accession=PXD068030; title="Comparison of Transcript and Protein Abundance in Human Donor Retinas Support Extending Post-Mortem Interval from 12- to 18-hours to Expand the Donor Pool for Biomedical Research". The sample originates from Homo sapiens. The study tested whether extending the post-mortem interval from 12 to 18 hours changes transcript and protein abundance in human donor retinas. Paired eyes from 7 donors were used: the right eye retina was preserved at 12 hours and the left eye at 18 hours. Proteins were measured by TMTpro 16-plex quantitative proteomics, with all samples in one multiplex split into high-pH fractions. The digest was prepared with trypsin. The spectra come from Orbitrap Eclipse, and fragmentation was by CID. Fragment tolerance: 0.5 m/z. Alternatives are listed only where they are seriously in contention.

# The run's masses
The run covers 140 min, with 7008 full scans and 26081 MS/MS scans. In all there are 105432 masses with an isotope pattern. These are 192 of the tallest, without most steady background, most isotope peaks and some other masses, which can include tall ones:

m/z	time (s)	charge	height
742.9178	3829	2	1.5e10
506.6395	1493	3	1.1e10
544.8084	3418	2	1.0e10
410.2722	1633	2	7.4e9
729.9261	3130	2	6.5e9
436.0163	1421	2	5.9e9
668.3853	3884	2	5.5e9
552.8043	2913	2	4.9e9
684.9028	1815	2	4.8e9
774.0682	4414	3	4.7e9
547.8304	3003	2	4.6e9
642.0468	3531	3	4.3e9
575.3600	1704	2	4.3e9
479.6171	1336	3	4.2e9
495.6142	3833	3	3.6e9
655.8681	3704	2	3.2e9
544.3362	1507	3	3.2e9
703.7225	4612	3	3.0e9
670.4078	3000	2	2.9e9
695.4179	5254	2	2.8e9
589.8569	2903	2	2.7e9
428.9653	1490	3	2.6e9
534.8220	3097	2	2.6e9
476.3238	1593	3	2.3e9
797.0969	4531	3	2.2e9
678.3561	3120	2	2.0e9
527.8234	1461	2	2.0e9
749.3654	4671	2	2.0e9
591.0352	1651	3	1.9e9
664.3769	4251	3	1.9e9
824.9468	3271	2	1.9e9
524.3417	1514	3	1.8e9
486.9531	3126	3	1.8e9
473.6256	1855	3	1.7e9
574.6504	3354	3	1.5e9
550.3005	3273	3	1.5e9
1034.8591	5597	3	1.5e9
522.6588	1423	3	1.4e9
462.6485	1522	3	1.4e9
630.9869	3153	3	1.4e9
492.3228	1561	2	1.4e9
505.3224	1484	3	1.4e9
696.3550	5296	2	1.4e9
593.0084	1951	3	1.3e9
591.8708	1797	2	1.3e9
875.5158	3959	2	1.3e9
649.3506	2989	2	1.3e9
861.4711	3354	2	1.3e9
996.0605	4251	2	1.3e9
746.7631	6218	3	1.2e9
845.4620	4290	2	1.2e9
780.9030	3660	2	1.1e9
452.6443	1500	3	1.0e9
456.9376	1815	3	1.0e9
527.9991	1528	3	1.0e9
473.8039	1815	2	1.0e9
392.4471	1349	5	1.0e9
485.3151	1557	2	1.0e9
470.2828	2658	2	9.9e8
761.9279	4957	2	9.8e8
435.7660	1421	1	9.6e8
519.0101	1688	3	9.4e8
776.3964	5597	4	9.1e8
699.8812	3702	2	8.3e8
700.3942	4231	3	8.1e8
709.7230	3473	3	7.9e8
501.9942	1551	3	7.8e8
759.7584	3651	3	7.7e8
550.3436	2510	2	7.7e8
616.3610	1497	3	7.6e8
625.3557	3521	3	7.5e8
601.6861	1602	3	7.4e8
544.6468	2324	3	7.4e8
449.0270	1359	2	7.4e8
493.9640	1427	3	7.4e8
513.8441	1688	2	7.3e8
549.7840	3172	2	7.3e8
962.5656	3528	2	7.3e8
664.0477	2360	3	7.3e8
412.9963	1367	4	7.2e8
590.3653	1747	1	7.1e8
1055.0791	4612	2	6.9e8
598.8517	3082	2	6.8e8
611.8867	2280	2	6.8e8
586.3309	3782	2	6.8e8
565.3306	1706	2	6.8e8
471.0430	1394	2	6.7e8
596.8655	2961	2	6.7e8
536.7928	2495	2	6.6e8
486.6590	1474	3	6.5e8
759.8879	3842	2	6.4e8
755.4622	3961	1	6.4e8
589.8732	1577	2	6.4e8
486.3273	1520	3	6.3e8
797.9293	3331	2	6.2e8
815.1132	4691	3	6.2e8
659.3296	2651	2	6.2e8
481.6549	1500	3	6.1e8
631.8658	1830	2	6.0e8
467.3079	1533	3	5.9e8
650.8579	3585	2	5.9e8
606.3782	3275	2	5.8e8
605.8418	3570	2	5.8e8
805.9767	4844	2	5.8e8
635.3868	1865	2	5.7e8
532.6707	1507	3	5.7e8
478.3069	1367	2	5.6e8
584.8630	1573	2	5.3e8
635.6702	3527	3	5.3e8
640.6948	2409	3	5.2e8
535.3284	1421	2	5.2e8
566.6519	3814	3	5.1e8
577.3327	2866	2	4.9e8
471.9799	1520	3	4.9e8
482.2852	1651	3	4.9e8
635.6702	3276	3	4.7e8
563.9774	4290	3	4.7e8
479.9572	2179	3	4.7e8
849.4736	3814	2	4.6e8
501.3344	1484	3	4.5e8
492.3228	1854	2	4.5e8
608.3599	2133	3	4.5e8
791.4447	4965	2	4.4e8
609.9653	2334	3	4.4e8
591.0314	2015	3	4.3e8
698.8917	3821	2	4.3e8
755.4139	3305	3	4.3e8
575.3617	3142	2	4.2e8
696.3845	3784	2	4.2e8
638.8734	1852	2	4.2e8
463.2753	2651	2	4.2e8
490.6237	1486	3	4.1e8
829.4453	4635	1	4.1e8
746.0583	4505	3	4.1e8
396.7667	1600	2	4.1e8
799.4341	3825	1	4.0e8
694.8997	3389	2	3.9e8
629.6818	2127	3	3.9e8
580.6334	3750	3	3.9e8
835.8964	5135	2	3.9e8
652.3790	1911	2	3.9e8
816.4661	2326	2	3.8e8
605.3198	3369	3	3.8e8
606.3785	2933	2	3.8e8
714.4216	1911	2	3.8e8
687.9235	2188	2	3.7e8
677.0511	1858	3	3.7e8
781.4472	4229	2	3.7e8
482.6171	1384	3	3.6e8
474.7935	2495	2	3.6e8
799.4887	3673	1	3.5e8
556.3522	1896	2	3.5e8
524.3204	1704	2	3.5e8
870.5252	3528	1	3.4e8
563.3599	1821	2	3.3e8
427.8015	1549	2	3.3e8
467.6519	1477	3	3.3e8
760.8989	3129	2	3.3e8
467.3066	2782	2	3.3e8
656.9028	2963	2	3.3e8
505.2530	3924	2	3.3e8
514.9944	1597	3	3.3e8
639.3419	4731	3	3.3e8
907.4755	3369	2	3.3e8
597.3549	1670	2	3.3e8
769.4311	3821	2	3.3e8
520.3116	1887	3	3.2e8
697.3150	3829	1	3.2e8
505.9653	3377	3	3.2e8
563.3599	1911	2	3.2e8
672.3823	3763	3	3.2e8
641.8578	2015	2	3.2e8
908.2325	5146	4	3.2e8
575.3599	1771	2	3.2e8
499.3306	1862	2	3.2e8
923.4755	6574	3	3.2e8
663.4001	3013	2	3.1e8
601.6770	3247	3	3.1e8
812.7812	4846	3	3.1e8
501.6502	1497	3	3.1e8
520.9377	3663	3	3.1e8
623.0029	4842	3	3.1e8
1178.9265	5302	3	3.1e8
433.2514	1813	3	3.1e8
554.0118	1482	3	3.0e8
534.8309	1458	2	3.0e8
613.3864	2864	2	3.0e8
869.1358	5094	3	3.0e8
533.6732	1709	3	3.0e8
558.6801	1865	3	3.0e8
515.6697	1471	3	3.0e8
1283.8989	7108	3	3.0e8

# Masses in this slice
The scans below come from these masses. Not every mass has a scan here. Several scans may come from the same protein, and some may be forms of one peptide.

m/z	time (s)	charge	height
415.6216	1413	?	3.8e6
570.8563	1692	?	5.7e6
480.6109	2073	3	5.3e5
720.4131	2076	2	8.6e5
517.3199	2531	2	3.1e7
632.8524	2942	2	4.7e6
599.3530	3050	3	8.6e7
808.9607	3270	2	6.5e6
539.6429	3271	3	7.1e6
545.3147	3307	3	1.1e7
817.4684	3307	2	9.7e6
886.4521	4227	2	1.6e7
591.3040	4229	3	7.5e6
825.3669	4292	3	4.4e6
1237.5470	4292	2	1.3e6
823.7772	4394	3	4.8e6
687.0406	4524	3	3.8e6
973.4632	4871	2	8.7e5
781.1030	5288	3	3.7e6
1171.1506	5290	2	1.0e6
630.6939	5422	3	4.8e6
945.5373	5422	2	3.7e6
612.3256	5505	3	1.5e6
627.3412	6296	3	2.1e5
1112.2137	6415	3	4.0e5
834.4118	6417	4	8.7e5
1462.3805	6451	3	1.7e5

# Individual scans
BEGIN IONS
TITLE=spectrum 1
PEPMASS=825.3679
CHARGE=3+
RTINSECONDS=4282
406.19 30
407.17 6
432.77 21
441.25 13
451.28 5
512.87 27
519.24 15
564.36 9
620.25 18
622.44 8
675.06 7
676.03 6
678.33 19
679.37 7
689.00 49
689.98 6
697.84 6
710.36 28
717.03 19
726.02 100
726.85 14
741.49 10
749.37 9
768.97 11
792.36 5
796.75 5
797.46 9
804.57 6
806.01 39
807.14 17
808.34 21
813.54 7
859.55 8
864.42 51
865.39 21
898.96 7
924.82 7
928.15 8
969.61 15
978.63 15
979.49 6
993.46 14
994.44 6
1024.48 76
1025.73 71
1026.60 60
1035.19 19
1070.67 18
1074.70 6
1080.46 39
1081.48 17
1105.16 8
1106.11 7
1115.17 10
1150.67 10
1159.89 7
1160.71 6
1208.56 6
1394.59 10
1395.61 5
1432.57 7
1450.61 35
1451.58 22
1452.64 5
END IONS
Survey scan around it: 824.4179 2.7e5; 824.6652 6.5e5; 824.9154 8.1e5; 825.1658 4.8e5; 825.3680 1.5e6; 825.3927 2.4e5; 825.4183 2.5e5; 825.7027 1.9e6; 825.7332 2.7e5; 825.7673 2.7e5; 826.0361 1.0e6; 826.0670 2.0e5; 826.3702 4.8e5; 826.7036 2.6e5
Proposed peptide: [+304.2071]-MQNWC[+57.0215]PSWSEDETLC[+57.0215]AR
Reliability: 0.99
From: Eukaryotic translation initiation factor 2A (EIF2A, Q9BY44)
Interpreted peaks:
726.02 y12++
1024.48 b5+
864.42 y7+ or b4+
689.00 b8-H2O++
1080.46 y9+
806.01 y13++ or b10++
1450.61 y12+
406.19 y3+
512.87 b5++
1451.58 y12+ isotope
432.77 y7++ or b4++
717.03 y12-H2O++
678.33 b3+
1035.19 b14++
620.25 y5+
1081.48 y9+ isotope
978.63 b13++
519.24 y4+
969.61 b13-H2O++
993.46 y8+
1115.17 b15++
1150.67 b16++
741.49 b9++
1394.59 b8+
749.37 y6+
564.36 b2+
928.15 b12++
898.96 y14++
679.37 b3+ isotope
1432.57 y12-H2O+
697.84 b8++
994.44 y8+ isotope
407.17 y3+ isotope
1208.56 b7+
1395.61 b8+ isotope

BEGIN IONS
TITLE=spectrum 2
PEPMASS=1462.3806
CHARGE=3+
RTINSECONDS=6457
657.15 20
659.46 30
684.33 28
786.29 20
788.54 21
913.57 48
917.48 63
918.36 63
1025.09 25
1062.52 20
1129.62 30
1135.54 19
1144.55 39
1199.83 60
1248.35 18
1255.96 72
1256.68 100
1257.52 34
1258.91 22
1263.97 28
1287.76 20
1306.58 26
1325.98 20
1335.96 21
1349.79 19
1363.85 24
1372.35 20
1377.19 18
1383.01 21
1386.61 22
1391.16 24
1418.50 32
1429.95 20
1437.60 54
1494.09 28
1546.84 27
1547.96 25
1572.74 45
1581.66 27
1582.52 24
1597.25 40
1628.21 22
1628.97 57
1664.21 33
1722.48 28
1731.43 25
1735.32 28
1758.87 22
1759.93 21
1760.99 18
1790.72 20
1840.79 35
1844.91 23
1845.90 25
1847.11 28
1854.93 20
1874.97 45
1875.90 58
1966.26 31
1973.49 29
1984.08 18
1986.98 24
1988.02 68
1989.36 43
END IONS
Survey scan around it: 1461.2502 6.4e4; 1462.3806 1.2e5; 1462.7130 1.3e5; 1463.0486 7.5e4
Proposed peptide: [+304.2071]-LGALEEPDMTGQLVDLPEYYSWGEELTETQHMIQR selected as M+2
Reliability: 0.55
Lower-ranked matches: [+304.2071]-LGALEEPDMTGQLVDLPEYYSWGEELTETQ[+0.9840]HMIQR selected as M+1 - 0.30
From: Superkiller complex protein 2 (SKIC2, Q15477)
Interpreted peaks for the leading candidate:
1256.68 y10+
1255.96 y20++
917.48 b6+
913.57 y7+
1257.52 y10+ isotope
659.46 b4+
1129.62 b8+
684.33 y5+
1546.84 b12+
1547.96 b12+ isotope
1845.90 y15+ isotope
1986.98 b16+
1844.91 y15+
1758.87 b14+
1628.21 y27++
1759.93 b14+ isotope
788.54 b5+

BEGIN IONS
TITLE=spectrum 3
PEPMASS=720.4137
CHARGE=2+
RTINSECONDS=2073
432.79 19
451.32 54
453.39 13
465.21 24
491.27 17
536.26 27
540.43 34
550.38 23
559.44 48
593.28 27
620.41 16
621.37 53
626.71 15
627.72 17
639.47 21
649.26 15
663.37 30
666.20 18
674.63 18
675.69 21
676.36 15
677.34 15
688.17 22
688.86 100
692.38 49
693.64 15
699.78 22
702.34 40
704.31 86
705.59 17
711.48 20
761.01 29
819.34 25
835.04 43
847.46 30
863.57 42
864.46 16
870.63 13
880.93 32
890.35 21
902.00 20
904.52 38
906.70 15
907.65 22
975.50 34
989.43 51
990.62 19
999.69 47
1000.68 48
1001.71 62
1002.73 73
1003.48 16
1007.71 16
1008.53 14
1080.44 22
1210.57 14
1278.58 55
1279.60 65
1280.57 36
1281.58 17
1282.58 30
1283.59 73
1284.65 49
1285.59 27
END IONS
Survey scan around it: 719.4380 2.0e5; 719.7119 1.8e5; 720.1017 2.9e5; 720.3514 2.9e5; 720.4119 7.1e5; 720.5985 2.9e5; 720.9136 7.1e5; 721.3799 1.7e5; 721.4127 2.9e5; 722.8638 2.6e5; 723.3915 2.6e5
Proposed peptide: [+304.2071]-C[+57.0215]AGPEAVK[+304.2071]
Reliability: 0.99
From: Leucine-rich alpha-2-glycoprotein (LRG1, P02750)
Interpreted peaks:
451.32 y1+
621.37 y3+
989.43 b7+
904.52 y6+
975.50 y7+
847.46 y5+
593.28 b3+
536.26 b2+
819.34 b5+
465.21 b1+
550.38 y2+
890.35 b6+
711.48 precursor-H2O++
990.62 b7+ isotope

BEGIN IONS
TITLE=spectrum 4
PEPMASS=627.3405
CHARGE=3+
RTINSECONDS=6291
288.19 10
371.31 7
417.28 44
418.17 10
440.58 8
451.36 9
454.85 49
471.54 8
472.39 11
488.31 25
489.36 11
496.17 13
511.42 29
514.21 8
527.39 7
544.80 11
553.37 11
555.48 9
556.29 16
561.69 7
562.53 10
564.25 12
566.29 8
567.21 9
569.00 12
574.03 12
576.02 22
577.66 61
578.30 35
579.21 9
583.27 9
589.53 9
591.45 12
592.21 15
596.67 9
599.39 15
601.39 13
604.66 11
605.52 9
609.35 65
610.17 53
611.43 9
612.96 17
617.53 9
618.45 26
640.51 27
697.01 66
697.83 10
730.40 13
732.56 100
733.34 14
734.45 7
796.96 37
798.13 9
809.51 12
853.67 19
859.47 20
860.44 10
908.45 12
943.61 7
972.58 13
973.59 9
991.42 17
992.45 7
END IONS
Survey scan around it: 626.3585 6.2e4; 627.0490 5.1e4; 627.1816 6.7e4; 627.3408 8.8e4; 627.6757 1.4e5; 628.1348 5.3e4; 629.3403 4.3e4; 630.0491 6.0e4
Proposed peptide: [+304.2071]-GGFENVLEEIAELR
Reliability: 0.90
From: Centriolin (CNTRL, Q7Z7A1)
Interpreted peaks:
732.56 b11++
697.01 b10++
454.85 b6++
417.28 y3+
796.96 b12++
511.42 b7++
640.51 b9++
488.31 y4+
576.02 b8++
859.47 y7+
853.67 b13++
972.58 y8+
601.39 y5+
730.40 y6+
809.51 b5+
908.45 b6+
489.36 y4+ isotope
860.44 y7+ isotope
418.17 y3+ isotope
288.19 y2+
973.59 y8+ isotope
566.29 b3+
527.39 y9-H2O++

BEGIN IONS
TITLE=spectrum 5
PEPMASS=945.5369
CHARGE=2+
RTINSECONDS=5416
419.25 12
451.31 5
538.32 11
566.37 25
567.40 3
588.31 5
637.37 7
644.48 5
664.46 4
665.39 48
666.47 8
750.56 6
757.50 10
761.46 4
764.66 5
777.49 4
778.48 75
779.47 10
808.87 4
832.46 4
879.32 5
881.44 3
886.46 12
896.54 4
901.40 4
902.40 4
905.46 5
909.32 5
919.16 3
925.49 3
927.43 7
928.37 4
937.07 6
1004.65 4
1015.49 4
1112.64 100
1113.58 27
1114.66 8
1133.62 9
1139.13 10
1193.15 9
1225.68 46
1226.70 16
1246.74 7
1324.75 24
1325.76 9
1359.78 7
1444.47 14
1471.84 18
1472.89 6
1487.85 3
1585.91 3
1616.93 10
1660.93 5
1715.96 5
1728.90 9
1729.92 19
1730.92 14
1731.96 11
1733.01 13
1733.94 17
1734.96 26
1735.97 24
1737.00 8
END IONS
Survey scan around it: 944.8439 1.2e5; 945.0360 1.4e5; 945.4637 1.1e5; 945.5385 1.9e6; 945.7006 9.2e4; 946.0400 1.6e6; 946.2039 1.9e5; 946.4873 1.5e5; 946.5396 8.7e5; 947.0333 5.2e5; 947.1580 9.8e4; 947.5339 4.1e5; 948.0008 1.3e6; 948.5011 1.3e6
Proposed peptide: [+304.2071]-NFVLPEEIIQEVR
Reliability: 0.99
From: MRG/MORF4L-binding protein (MRGBP, Q9NV56)
Interpreted peaks:
1112.64 y9+
778.48 b4+
665.39 b3+
1225.68 y10+
1113.58 y9+ isotope
566.37 b2+
1324.75 y11+
1471.84 y12+
1226.70 y10+ isotope
419.25 b1+
886.46 y7+
538.32 a2+
779.47 b4+ isotope
757.50 y6+
1616.93 b11+
1133.62 b7+
1325.76 y11+ isotope
666.47 b3+ isotope
637.37 a3+
1246.74 b8+
1359.78 b9+
1472.89 y12+ isotope
750.56 a4+
1715.96 b12+
644.48 y5+
1004.65 b6+
1015.49 y8+
761.46 b4-NH3+
1487.85 b10+
567.40 b2+ isotope

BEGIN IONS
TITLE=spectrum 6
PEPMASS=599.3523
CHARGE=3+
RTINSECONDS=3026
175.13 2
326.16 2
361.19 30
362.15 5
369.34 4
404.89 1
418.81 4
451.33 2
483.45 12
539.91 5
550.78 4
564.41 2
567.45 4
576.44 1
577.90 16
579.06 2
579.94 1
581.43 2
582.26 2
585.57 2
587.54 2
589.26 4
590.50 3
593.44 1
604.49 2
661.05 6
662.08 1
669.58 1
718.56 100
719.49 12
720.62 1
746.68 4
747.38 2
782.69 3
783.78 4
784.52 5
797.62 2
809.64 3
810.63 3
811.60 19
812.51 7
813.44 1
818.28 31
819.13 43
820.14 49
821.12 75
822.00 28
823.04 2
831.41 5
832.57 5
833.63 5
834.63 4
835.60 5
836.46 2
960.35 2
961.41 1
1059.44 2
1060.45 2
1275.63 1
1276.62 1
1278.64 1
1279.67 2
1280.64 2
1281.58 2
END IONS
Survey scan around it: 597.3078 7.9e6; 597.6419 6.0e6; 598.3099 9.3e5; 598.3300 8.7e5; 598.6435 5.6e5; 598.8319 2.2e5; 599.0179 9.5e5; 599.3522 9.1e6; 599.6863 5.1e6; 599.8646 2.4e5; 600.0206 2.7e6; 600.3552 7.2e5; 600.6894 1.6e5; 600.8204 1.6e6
Proposed peptide: [+304.2071]-K[+304.2071]VELELDGER
Reliability: 0.99
From: Diacylglycerol kinase epsilon (DGKE, P52429)
Interpreted peaks:
718.56 b7++
361.19 y3+
811.60 b9++
483.45 b3++
661.05 b6++
362.15 y3+ isotope
831.41 y7+
539.91 b4++
418.81 b2++
369.34 b1++
589.26 y5+
604.49 b5++

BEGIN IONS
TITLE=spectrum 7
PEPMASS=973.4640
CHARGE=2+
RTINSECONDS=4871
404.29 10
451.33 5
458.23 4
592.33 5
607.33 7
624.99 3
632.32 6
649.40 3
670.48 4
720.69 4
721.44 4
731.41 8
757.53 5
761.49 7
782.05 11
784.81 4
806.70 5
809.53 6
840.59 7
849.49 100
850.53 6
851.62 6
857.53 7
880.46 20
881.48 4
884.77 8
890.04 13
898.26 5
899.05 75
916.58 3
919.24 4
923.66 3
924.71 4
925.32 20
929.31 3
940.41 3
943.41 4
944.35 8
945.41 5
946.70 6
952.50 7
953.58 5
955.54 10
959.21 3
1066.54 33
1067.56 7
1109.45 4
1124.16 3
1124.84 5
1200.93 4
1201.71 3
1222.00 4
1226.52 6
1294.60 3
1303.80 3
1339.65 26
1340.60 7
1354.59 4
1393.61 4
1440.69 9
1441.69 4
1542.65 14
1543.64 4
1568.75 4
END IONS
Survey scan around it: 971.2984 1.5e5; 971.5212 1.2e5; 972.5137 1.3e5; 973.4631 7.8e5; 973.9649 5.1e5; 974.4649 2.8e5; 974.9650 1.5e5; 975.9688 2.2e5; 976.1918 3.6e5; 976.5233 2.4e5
Proposed peptide: [+304.2071]-VGMGC[+57.0215]GSIC[+57.0215]ITQEVM
Reliability: 0.99
From: Inosine-5'-monophosphate dehydrogenase 1 (IMPDH1, P20839)
Interpreted peaks:
1066.54 b8+
1339.65 b10+
880.46 y7+
1542.65 y14+
404.29 b1+
1440.69 b11+
1340.60 b10+ isotope
1067.56 b8+ isotope
607.33 y5+
1226.52 b9+
809.53 b5+
592.33 b3+
881.48 y7+ isotope
1543.64 y14+ isotope
1568.75 b12+
1441.69 b11+ isotope
1354.59 y12+
649.40 b4+

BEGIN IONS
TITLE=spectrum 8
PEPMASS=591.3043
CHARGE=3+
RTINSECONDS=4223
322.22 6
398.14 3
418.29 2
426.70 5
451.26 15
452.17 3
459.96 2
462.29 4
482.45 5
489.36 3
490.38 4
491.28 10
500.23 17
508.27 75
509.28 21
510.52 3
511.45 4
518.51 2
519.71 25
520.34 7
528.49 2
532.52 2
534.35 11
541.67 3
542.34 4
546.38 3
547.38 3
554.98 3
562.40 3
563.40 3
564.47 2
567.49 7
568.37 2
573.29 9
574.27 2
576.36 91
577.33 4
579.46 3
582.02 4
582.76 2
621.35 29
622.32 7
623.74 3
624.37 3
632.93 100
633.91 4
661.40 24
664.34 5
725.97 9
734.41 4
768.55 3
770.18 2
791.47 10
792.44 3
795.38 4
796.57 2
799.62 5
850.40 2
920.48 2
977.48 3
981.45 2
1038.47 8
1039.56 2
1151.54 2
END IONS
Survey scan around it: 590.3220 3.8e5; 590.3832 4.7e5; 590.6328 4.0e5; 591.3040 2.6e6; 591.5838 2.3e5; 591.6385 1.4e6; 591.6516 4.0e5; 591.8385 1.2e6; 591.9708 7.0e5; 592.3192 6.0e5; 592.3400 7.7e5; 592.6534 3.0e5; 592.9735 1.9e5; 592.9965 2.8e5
Proposed peptide: [+304.2071]-SGTNMGEGLLGEFR
Reliability: 0.99
From: Diacylglycerol kinase epsilon (DGKE, P52429)
Interpreted peaks:
632.93 b10++
576.36 b9++
508.27 y4+
621.35 y5+
519.71 b8++
661.40 b11++
509.28 y4+ isotope
451.26 y3+
791.47 y7+
491.28 b7++ or y4-NH3+
725.97 b12++
1038.47 b8+
622.32 y5+ isotope
322.22 y2+
664.34 b4+
795.38 b5+
734.41 y6+
792.44 y7+ isotope
554.98 y10++
452.17 y3+ isotope
977.48 y9+
489.36 y9++
920.48 y8+
1151.54 b9+
796.57 b5+ isotope
981.45 b7+
1039.56 b8+ isotope

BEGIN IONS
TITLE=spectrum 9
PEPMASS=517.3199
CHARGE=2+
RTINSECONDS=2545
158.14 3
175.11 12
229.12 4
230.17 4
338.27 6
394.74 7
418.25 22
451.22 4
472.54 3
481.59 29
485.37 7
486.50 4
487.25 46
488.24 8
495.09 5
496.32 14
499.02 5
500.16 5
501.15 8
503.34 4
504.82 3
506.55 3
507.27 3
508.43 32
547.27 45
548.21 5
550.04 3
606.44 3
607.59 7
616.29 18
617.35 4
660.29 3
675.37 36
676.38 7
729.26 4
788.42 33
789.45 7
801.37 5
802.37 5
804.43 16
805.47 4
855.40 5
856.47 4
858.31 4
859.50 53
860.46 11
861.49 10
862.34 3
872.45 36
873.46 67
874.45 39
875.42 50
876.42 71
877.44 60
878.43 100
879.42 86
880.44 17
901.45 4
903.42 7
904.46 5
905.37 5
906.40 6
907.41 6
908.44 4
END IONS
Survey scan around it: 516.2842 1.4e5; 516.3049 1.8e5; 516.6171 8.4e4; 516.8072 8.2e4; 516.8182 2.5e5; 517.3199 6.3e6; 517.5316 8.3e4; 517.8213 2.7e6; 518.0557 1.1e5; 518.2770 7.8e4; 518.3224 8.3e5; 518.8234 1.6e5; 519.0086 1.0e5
Proposed peptide: [+304.2071]-LELAGAR
Reliability: 0.90
From: Ubiquitin-associated protein 1-like (UBAP1L, F5GYI3)
Interpreted peaks:
859.50 b6+
487.25 y5+
547.27 b2+
788.42 b5+
508.43 precursor-H2O++
418.25 b1+
616.29 y6+
175.11 y1+
860.46 b6+ isotope
488.24 y5+ isotope
789.45 b5+ isotope
548.21 b2+ isotope
229.12 y2-NH3+
617.35 y6+ isotope
158.14 y1-NH3+

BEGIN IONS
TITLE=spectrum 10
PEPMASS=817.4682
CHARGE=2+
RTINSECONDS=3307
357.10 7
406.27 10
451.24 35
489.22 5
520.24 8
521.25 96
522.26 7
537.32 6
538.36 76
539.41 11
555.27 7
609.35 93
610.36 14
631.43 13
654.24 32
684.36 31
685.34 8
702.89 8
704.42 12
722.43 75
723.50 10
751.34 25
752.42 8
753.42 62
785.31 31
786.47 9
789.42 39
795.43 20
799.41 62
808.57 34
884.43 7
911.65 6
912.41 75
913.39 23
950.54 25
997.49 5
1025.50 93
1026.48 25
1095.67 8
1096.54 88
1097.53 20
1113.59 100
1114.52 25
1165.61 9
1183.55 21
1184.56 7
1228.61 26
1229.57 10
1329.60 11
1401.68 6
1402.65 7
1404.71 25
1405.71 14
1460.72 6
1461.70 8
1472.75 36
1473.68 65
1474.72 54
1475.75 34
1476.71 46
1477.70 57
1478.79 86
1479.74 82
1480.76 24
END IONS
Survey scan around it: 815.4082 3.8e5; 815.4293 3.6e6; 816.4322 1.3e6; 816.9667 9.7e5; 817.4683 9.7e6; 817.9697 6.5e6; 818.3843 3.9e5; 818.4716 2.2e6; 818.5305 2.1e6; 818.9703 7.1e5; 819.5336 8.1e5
Proposed peptide: [+304.2071]-TDYEVLASK[+304.2071]
Reliability: 0.99
From: Diacylglycerol kinase epsilon (DGKE, P52429)
Interpreted peaks:
1113.59 y7+
521.25 b2+
609.35 y3+
1025.50 b6+
1096.54 b7+
538.36 y2+
722.43 y4+
912.41 b5+
451.24 y1+
808.57 precursor-H2O++
684.36 b3+
1228.61 y8+
1114.52 y7+ isotope
950.54 y6+
1026.48 b6+ isotope
913.39 b5+ isotope
1183.55 b8+
795.43 b4-H2O+
1097.53 b7+ isotope
610.36 y3+ isotope
704.42 y4-H2O+
539.41 y2+ isotope
723.50 y4+ isotope
1229.57 y8+ isotope
406.27 b1+
1165.61 b8-H2O+
520.24 y2-H2O+
1095.67 y7-H2O+
685.34 b3+ isotope
522.26 b2+ isotope
884.43 a5+
1184.56 b8+ isotope
997.49 a6+

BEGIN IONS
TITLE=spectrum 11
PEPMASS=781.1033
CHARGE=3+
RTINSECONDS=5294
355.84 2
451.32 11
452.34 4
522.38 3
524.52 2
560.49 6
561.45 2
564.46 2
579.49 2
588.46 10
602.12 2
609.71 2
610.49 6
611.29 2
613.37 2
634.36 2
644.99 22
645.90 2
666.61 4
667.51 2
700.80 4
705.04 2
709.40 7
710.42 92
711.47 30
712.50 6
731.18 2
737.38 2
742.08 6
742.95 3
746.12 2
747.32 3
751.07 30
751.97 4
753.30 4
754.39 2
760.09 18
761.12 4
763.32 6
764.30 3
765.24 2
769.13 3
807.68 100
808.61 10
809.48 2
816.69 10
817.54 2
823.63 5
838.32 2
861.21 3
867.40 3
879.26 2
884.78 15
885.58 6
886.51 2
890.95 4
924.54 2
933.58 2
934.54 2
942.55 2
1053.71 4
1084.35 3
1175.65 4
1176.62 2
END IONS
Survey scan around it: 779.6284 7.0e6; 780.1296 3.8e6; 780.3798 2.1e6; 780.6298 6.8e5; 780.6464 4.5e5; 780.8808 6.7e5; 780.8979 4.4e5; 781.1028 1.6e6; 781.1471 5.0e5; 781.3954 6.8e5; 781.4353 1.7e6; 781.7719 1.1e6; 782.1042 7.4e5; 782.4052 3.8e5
Proposed peptide: [+304.2071]-TLDLGENQLETLPPDLLR
Reliability: 0.99
From: Leucine-rich alpha-2-glycoprotein (LRG1, P02750)
Interpreted peaks:
807.68 b12-H2O++
710.42 y6+
751.07 b11-H2O++
711.47 y6+ isotope
644.99 b9++
760.09 b11++
588.46 b8++
816.69 b12++
709.40 b10++
823.63 y7+
1175.65 b8+
1053.71 y9+
1084.35 b17++
924.54 y8+
933.58 b6+
634.36 b3+
1176.62 b8+ isotope

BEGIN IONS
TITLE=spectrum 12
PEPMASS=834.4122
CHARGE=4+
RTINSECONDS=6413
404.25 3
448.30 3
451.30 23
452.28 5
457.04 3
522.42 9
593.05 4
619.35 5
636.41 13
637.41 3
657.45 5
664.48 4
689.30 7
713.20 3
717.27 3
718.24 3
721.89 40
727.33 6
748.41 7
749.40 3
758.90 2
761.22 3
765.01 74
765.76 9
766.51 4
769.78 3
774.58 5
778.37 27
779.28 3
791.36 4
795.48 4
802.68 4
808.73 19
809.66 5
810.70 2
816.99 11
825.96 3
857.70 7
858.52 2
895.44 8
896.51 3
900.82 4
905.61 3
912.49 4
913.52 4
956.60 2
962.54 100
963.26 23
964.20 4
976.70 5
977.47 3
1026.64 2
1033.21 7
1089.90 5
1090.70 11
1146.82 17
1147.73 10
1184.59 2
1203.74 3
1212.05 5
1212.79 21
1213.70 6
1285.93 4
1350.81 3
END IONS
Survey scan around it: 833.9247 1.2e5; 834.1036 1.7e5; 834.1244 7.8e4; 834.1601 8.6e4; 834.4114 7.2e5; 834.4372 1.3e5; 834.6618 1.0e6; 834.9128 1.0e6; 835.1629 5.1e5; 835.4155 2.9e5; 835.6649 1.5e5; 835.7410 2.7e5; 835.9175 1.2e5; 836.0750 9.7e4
Proposed peptide: [+304.2071]-NQEYETLDHLEC[+57.0215]DLNLMFENAK[+304.2071]
Reliability: 0.99
From: Protein polybromo-1 (PBRM1, Q86U86)
Interpreted peaks:
451.30 y1+
1146.82 b16++
636.41 y3+
522.42 y2+
895.44 y5-NH3+
748.41 y4-NH3+
1033.21 b14++
1212.05 b17++
452.28 y1+ isotope
619.35 y3-NH3+
912.49 y5+
637.41 y3+ isotope
749.40 y4-NH3+ isotope
896.51 y5-NH3+ isotope

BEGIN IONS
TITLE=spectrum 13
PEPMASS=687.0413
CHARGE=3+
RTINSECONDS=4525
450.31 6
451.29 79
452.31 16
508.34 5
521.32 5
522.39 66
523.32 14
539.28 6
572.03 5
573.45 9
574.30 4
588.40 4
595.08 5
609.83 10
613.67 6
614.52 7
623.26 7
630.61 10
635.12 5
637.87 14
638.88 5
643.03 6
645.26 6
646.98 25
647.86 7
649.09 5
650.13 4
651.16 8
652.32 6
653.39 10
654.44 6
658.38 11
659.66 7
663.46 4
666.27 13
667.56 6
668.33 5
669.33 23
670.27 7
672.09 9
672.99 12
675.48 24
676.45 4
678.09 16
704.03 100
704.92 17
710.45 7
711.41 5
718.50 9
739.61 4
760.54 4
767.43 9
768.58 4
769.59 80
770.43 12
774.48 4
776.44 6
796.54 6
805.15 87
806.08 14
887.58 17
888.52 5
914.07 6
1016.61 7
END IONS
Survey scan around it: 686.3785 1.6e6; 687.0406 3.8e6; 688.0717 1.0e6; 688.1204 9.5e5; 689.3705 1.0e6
Proposed peptide: [+304.2071]-LINEIEEM[+15.9949]GGMAK[+304.2071]
Reliability: 0.99
From: Methylmalonyl-CoA mutase, mitochondrial (MMUT, P22033)
Interpreted peaks:
704.03 b10++
805.15 b12++
769.59 b11++
451.29 y1+
522.39 y2+
646.98 b8++
675.48 b9++
887.58 b5+
452.31 y1+ isotope
523.32 y2+ isotope
637.87 b8-H2O++
653.39 y3+
767.43 y5+
573.45 b7++
1016.61 b6+
710.45 y4+
888.52 b5+ isotope
768.58 y5+ isotope
774.48 b4+

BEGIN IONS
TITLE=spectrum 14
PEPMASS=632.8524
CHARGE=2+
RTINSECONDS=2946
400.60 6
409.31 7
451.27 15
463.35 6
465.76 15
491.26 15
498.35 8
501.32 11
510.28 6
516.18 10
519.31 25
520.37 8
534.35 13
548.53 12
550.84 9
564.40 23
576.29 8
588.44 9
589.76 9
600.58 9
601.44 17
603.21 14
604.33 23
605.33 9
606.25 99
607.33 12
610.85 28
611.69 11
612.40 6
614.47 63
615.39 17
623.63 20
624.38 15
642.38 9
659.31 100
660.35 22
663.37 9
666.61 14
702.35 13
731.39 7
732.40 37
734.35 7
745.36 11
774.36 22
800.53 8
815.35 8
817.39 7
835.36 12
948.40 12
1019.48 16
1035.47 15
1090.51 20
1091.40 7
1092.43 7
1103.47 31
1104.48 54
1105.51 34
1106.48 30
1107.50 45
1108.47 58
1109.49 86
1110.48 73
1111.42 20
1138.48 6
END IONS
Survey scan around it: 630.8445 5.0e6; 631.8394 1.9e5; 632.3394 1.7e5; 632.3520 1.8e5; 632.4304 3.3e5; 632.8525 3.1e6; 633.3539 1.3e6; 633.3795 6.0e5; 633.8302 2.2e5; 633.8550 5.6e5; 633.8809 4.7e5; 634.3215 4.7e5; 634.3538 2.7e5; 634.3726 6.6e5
Proposed peptide: [+304.2071]-WDQTLAAR
Reliability: 0.99
From: Protein polybromo-1 (PBRM1, Q86U86)
Interpreted peaks:
659.31 y6+
606.25 b2+
660.35 y6+ isotope
774.36 y7+
1090.51 b7+
1019.48 b6+
491.26 b1+
948.40 b5+
607.33 b2+ isotope
835.36 b4+
1091.40 b7+ isotope
817.39 b4-H2O+
734.35 b3+
463.35 a1+

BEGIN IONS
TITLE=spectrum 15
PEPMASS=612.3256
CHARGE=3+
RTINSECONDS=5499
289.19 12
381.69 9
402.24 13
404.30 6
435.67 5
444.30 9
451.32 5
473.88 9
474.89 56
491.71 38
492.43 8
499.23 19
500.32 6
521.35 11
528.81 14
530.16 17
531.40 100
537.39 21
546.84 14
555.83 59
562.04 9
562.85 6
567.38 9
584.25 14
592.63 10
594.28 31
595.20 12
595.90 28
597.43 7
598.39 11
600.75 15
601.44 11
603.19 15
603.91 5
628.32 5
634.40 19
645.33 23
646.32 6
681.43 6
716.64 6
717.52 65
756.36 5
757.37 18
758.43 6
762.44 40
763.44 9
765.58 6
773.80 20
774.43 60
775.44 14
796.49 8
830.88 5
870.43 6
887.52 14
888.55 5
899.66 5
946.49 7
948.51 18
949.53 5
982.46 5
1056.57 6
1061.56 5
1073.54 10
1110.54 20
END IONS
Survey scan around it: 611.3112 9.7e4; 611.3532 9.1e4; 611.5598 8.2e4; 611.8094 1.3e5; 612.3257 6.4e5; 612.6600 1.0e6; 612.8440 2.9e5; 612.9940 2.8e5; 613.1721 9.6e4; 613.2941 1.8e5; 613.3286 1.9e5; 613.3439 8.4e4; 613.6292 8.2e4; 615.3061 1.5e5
Proposed peptide: [+304.2071]-N[+0.9840]TIQWLENELNR
Reliability: 0.95
From: Kinesin-1 heavy chain (KIF5B, P33176)
Interpreted peaks:
531.40 y4+ or b6++
717.52 b9++
774.43 y6+
474.89 b5++
762.44 b4+
595.90 b7++
645.33 y5+
537.39 y8++
773.80 b10++
634.40 b3+
757.37 y6-NH3+
948.51 b5+
775.44 y6+ isotope
887.52 y7+
402.24 y3+
289.19 y2+
521.35 b2+
601.44 y9++
1073.54 y8+
763.44 b4+ isotope
444.30 y7++
646.32 y5+ isotope
870.43 y7-NH3+
1056.57 y8-NH3+
758.43 y6-NH3+ isotope
756.36 y6-H2O+
628.32 y5-NH3+
888.55 y7+ isotope
830.88 b11++
949.53 b5+ isotope
1061.56 b6+

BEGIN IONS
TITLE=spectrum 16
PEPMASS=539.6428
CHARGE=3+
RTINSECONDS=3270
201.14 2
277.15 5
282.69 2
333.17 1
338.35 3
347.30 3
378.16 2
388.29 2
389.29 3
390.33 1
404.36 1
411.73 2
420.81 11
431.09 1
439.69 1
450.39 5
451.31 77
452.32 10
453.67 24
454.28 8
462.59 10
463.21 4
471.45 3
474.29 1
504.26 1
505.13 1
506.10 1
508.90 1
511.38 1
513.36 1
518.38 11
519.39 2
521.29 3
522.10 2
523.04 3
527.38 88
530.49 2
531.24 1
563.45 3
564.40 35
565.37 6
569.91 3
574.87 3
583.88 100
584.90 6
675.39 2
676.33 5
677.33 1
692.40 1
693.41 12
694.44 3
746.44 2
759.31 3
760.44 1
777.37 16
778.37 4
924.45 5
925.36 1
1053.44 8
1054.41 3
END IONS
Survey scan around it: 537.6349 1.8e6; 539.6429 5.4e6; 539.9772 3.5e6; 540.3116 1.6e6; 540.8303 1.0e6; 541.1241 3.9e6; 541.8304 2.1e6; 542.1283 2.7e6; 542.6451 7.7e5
Proposed peptide: [+304.2071]-M[+15.9949]IETEELK[+304.2071]
Reliability: 0.99
From: Centriolin (CNTRL, Q7Z7A1)
Interpreted peaks:
451.31 y1+
564.40 y2+
777.37 b4-H2O+
693.41 y3+
518.38 b6-H2O++ or y6-NH3++
462.59 y5++ or b5++
1053.44 b6+
565.37 b2+
924.45 b5+
778.37 b4-H2O+ isotope
1054.41 b6+ isotope
389.29 b4-H2O++
347.30 y3++
411.73 y4++
282.69 y2++
675.39 y3-H2O+
925.36 b5+ isotope

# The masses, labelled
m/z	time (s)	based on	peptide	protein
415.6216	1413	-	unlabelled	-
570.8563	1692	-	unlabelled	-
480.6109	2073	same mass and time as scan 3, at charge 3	[+304.2071]-C[+57.0215]AGPEAVK[+304.2071]	LRG1
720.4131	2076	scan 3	[+304.2071]-C[+57.0215]AGPEAVK[+304.2071]	LRG1
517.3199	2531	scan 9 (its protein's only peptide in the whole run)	[+304.2071]-LELAGAR	UBAP1L (rests on one peptide)
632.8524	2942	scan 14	[+304.2071]-WDQTLAAR	PBRM1
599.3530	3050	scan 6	[+304.2071]-K[+304.2071]VELELDGER	DGKE
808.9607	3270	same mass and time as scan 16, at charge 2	[+304.2071]-M[+15.9949]IETEELK[+304.2071]	CNTRL
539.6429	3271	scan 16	[+304.2071]-M[+15.9949]IETEELK[+304.2071]	CNTRL
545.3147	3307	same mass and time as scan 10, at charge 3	[+304.2071]-TDYEVLASK[+304.2071]	DGKE
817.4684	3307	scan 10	[+304.2071]-TDYEVLASK[+304.2071]	DGKE
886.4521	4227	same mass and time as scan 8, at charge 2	[+304.2071]-SGTNMGEGLLGEFR	DGKE
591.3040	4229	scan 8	[+304.2071]-SGTNMGEGLLGEFR	DGKE
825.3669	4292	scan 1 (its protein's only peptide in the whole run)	[+304.2071]-MQNWC[+57.0215]PSWSEDETLC[+57.0215]AR	EIF2A (rests on one peptide)
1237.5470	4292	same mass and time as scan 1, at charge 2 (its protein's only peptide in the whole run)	[+304.2071]-MQNWC[+57.0215]PSWSEDETLC[+57.0215]AR	EIF2A (rests on one peptide)
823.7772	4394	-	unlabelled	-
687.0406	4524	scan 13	[+304.2071]-LINEIEEM[+15.9949]GGMAK[+304.2071]	MMUT
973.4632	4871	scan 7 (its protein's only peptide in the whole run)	[+304.2071]-VGMGC[+57.0215]GSIC[+57.0215]ITQEVM	IMPDH1 (rests on one peptide)
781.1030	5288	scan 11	[+304.2071]-TLDLGENQLETLPPDLLR	LRG1
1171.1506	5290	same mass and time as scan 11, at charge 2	[+304.2071]-TLDLGENQLETLPPDLLR	LRG1
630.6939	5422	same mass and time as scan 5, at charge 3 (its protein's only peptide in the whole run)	[+304.2071]-NFVLPEEIIQEVR	MRGBP (rests on one peptide)
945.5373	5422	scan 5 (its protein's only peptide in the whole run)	[+304.2071]-NFVLPEEIIQEVR	MRGBP (rests on one peptide)
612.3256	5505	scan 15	[+304.2071]-N[+0.9840]TIQWLENELNR	KIF5B
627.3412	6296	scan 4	[+304.2071]-GGFENVLEEIAELR	CNTRL
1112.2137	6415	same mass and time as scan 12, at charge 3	[+304.2071]-NQEYETLDHLEC[+57.0215]DLNLMFENAK[+304.2071]	PBRM1
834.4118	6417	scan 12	[+304.2071]-NQEYETLDHLEC[+57.0215]DLNLMFENAK[+304.2071]	PBRM1
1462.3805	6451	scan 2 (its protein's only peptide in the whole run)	[+304.2071]-LGALEEPDMTGQLVDLPEYYSWGEELTETQHMIQR selected as M+2 (uncertain)	SKIC2 (rests on one peptide)

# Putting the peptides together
- Scans 3 and 11: 2 peptides of Leucine-rich alpha-2-glycoprotein (LRG1, P02750). These scans cover residues 192-209 and 329-336 of its 347 residues.
- Scans 4 and 16: 2 peptides of Centriolin (CNTRL, Q7Z7A1). These scans cover residues 283-290 and 1107-1120 of its 2325 residues.
- Scans 6, 8 and 10: 3 peptides of Diacylglycerol kinase epsilon (DGKE, P52429). These scans cover residues 204-212, 228-241 and 426-435 of its 567 residues.
- Scans 12 and 14: 2 peptides of Protein polybromo-1 (PBRM1, Q86U86). These scans cover residues 439-460 and 1627-1634 of its 1689 residues.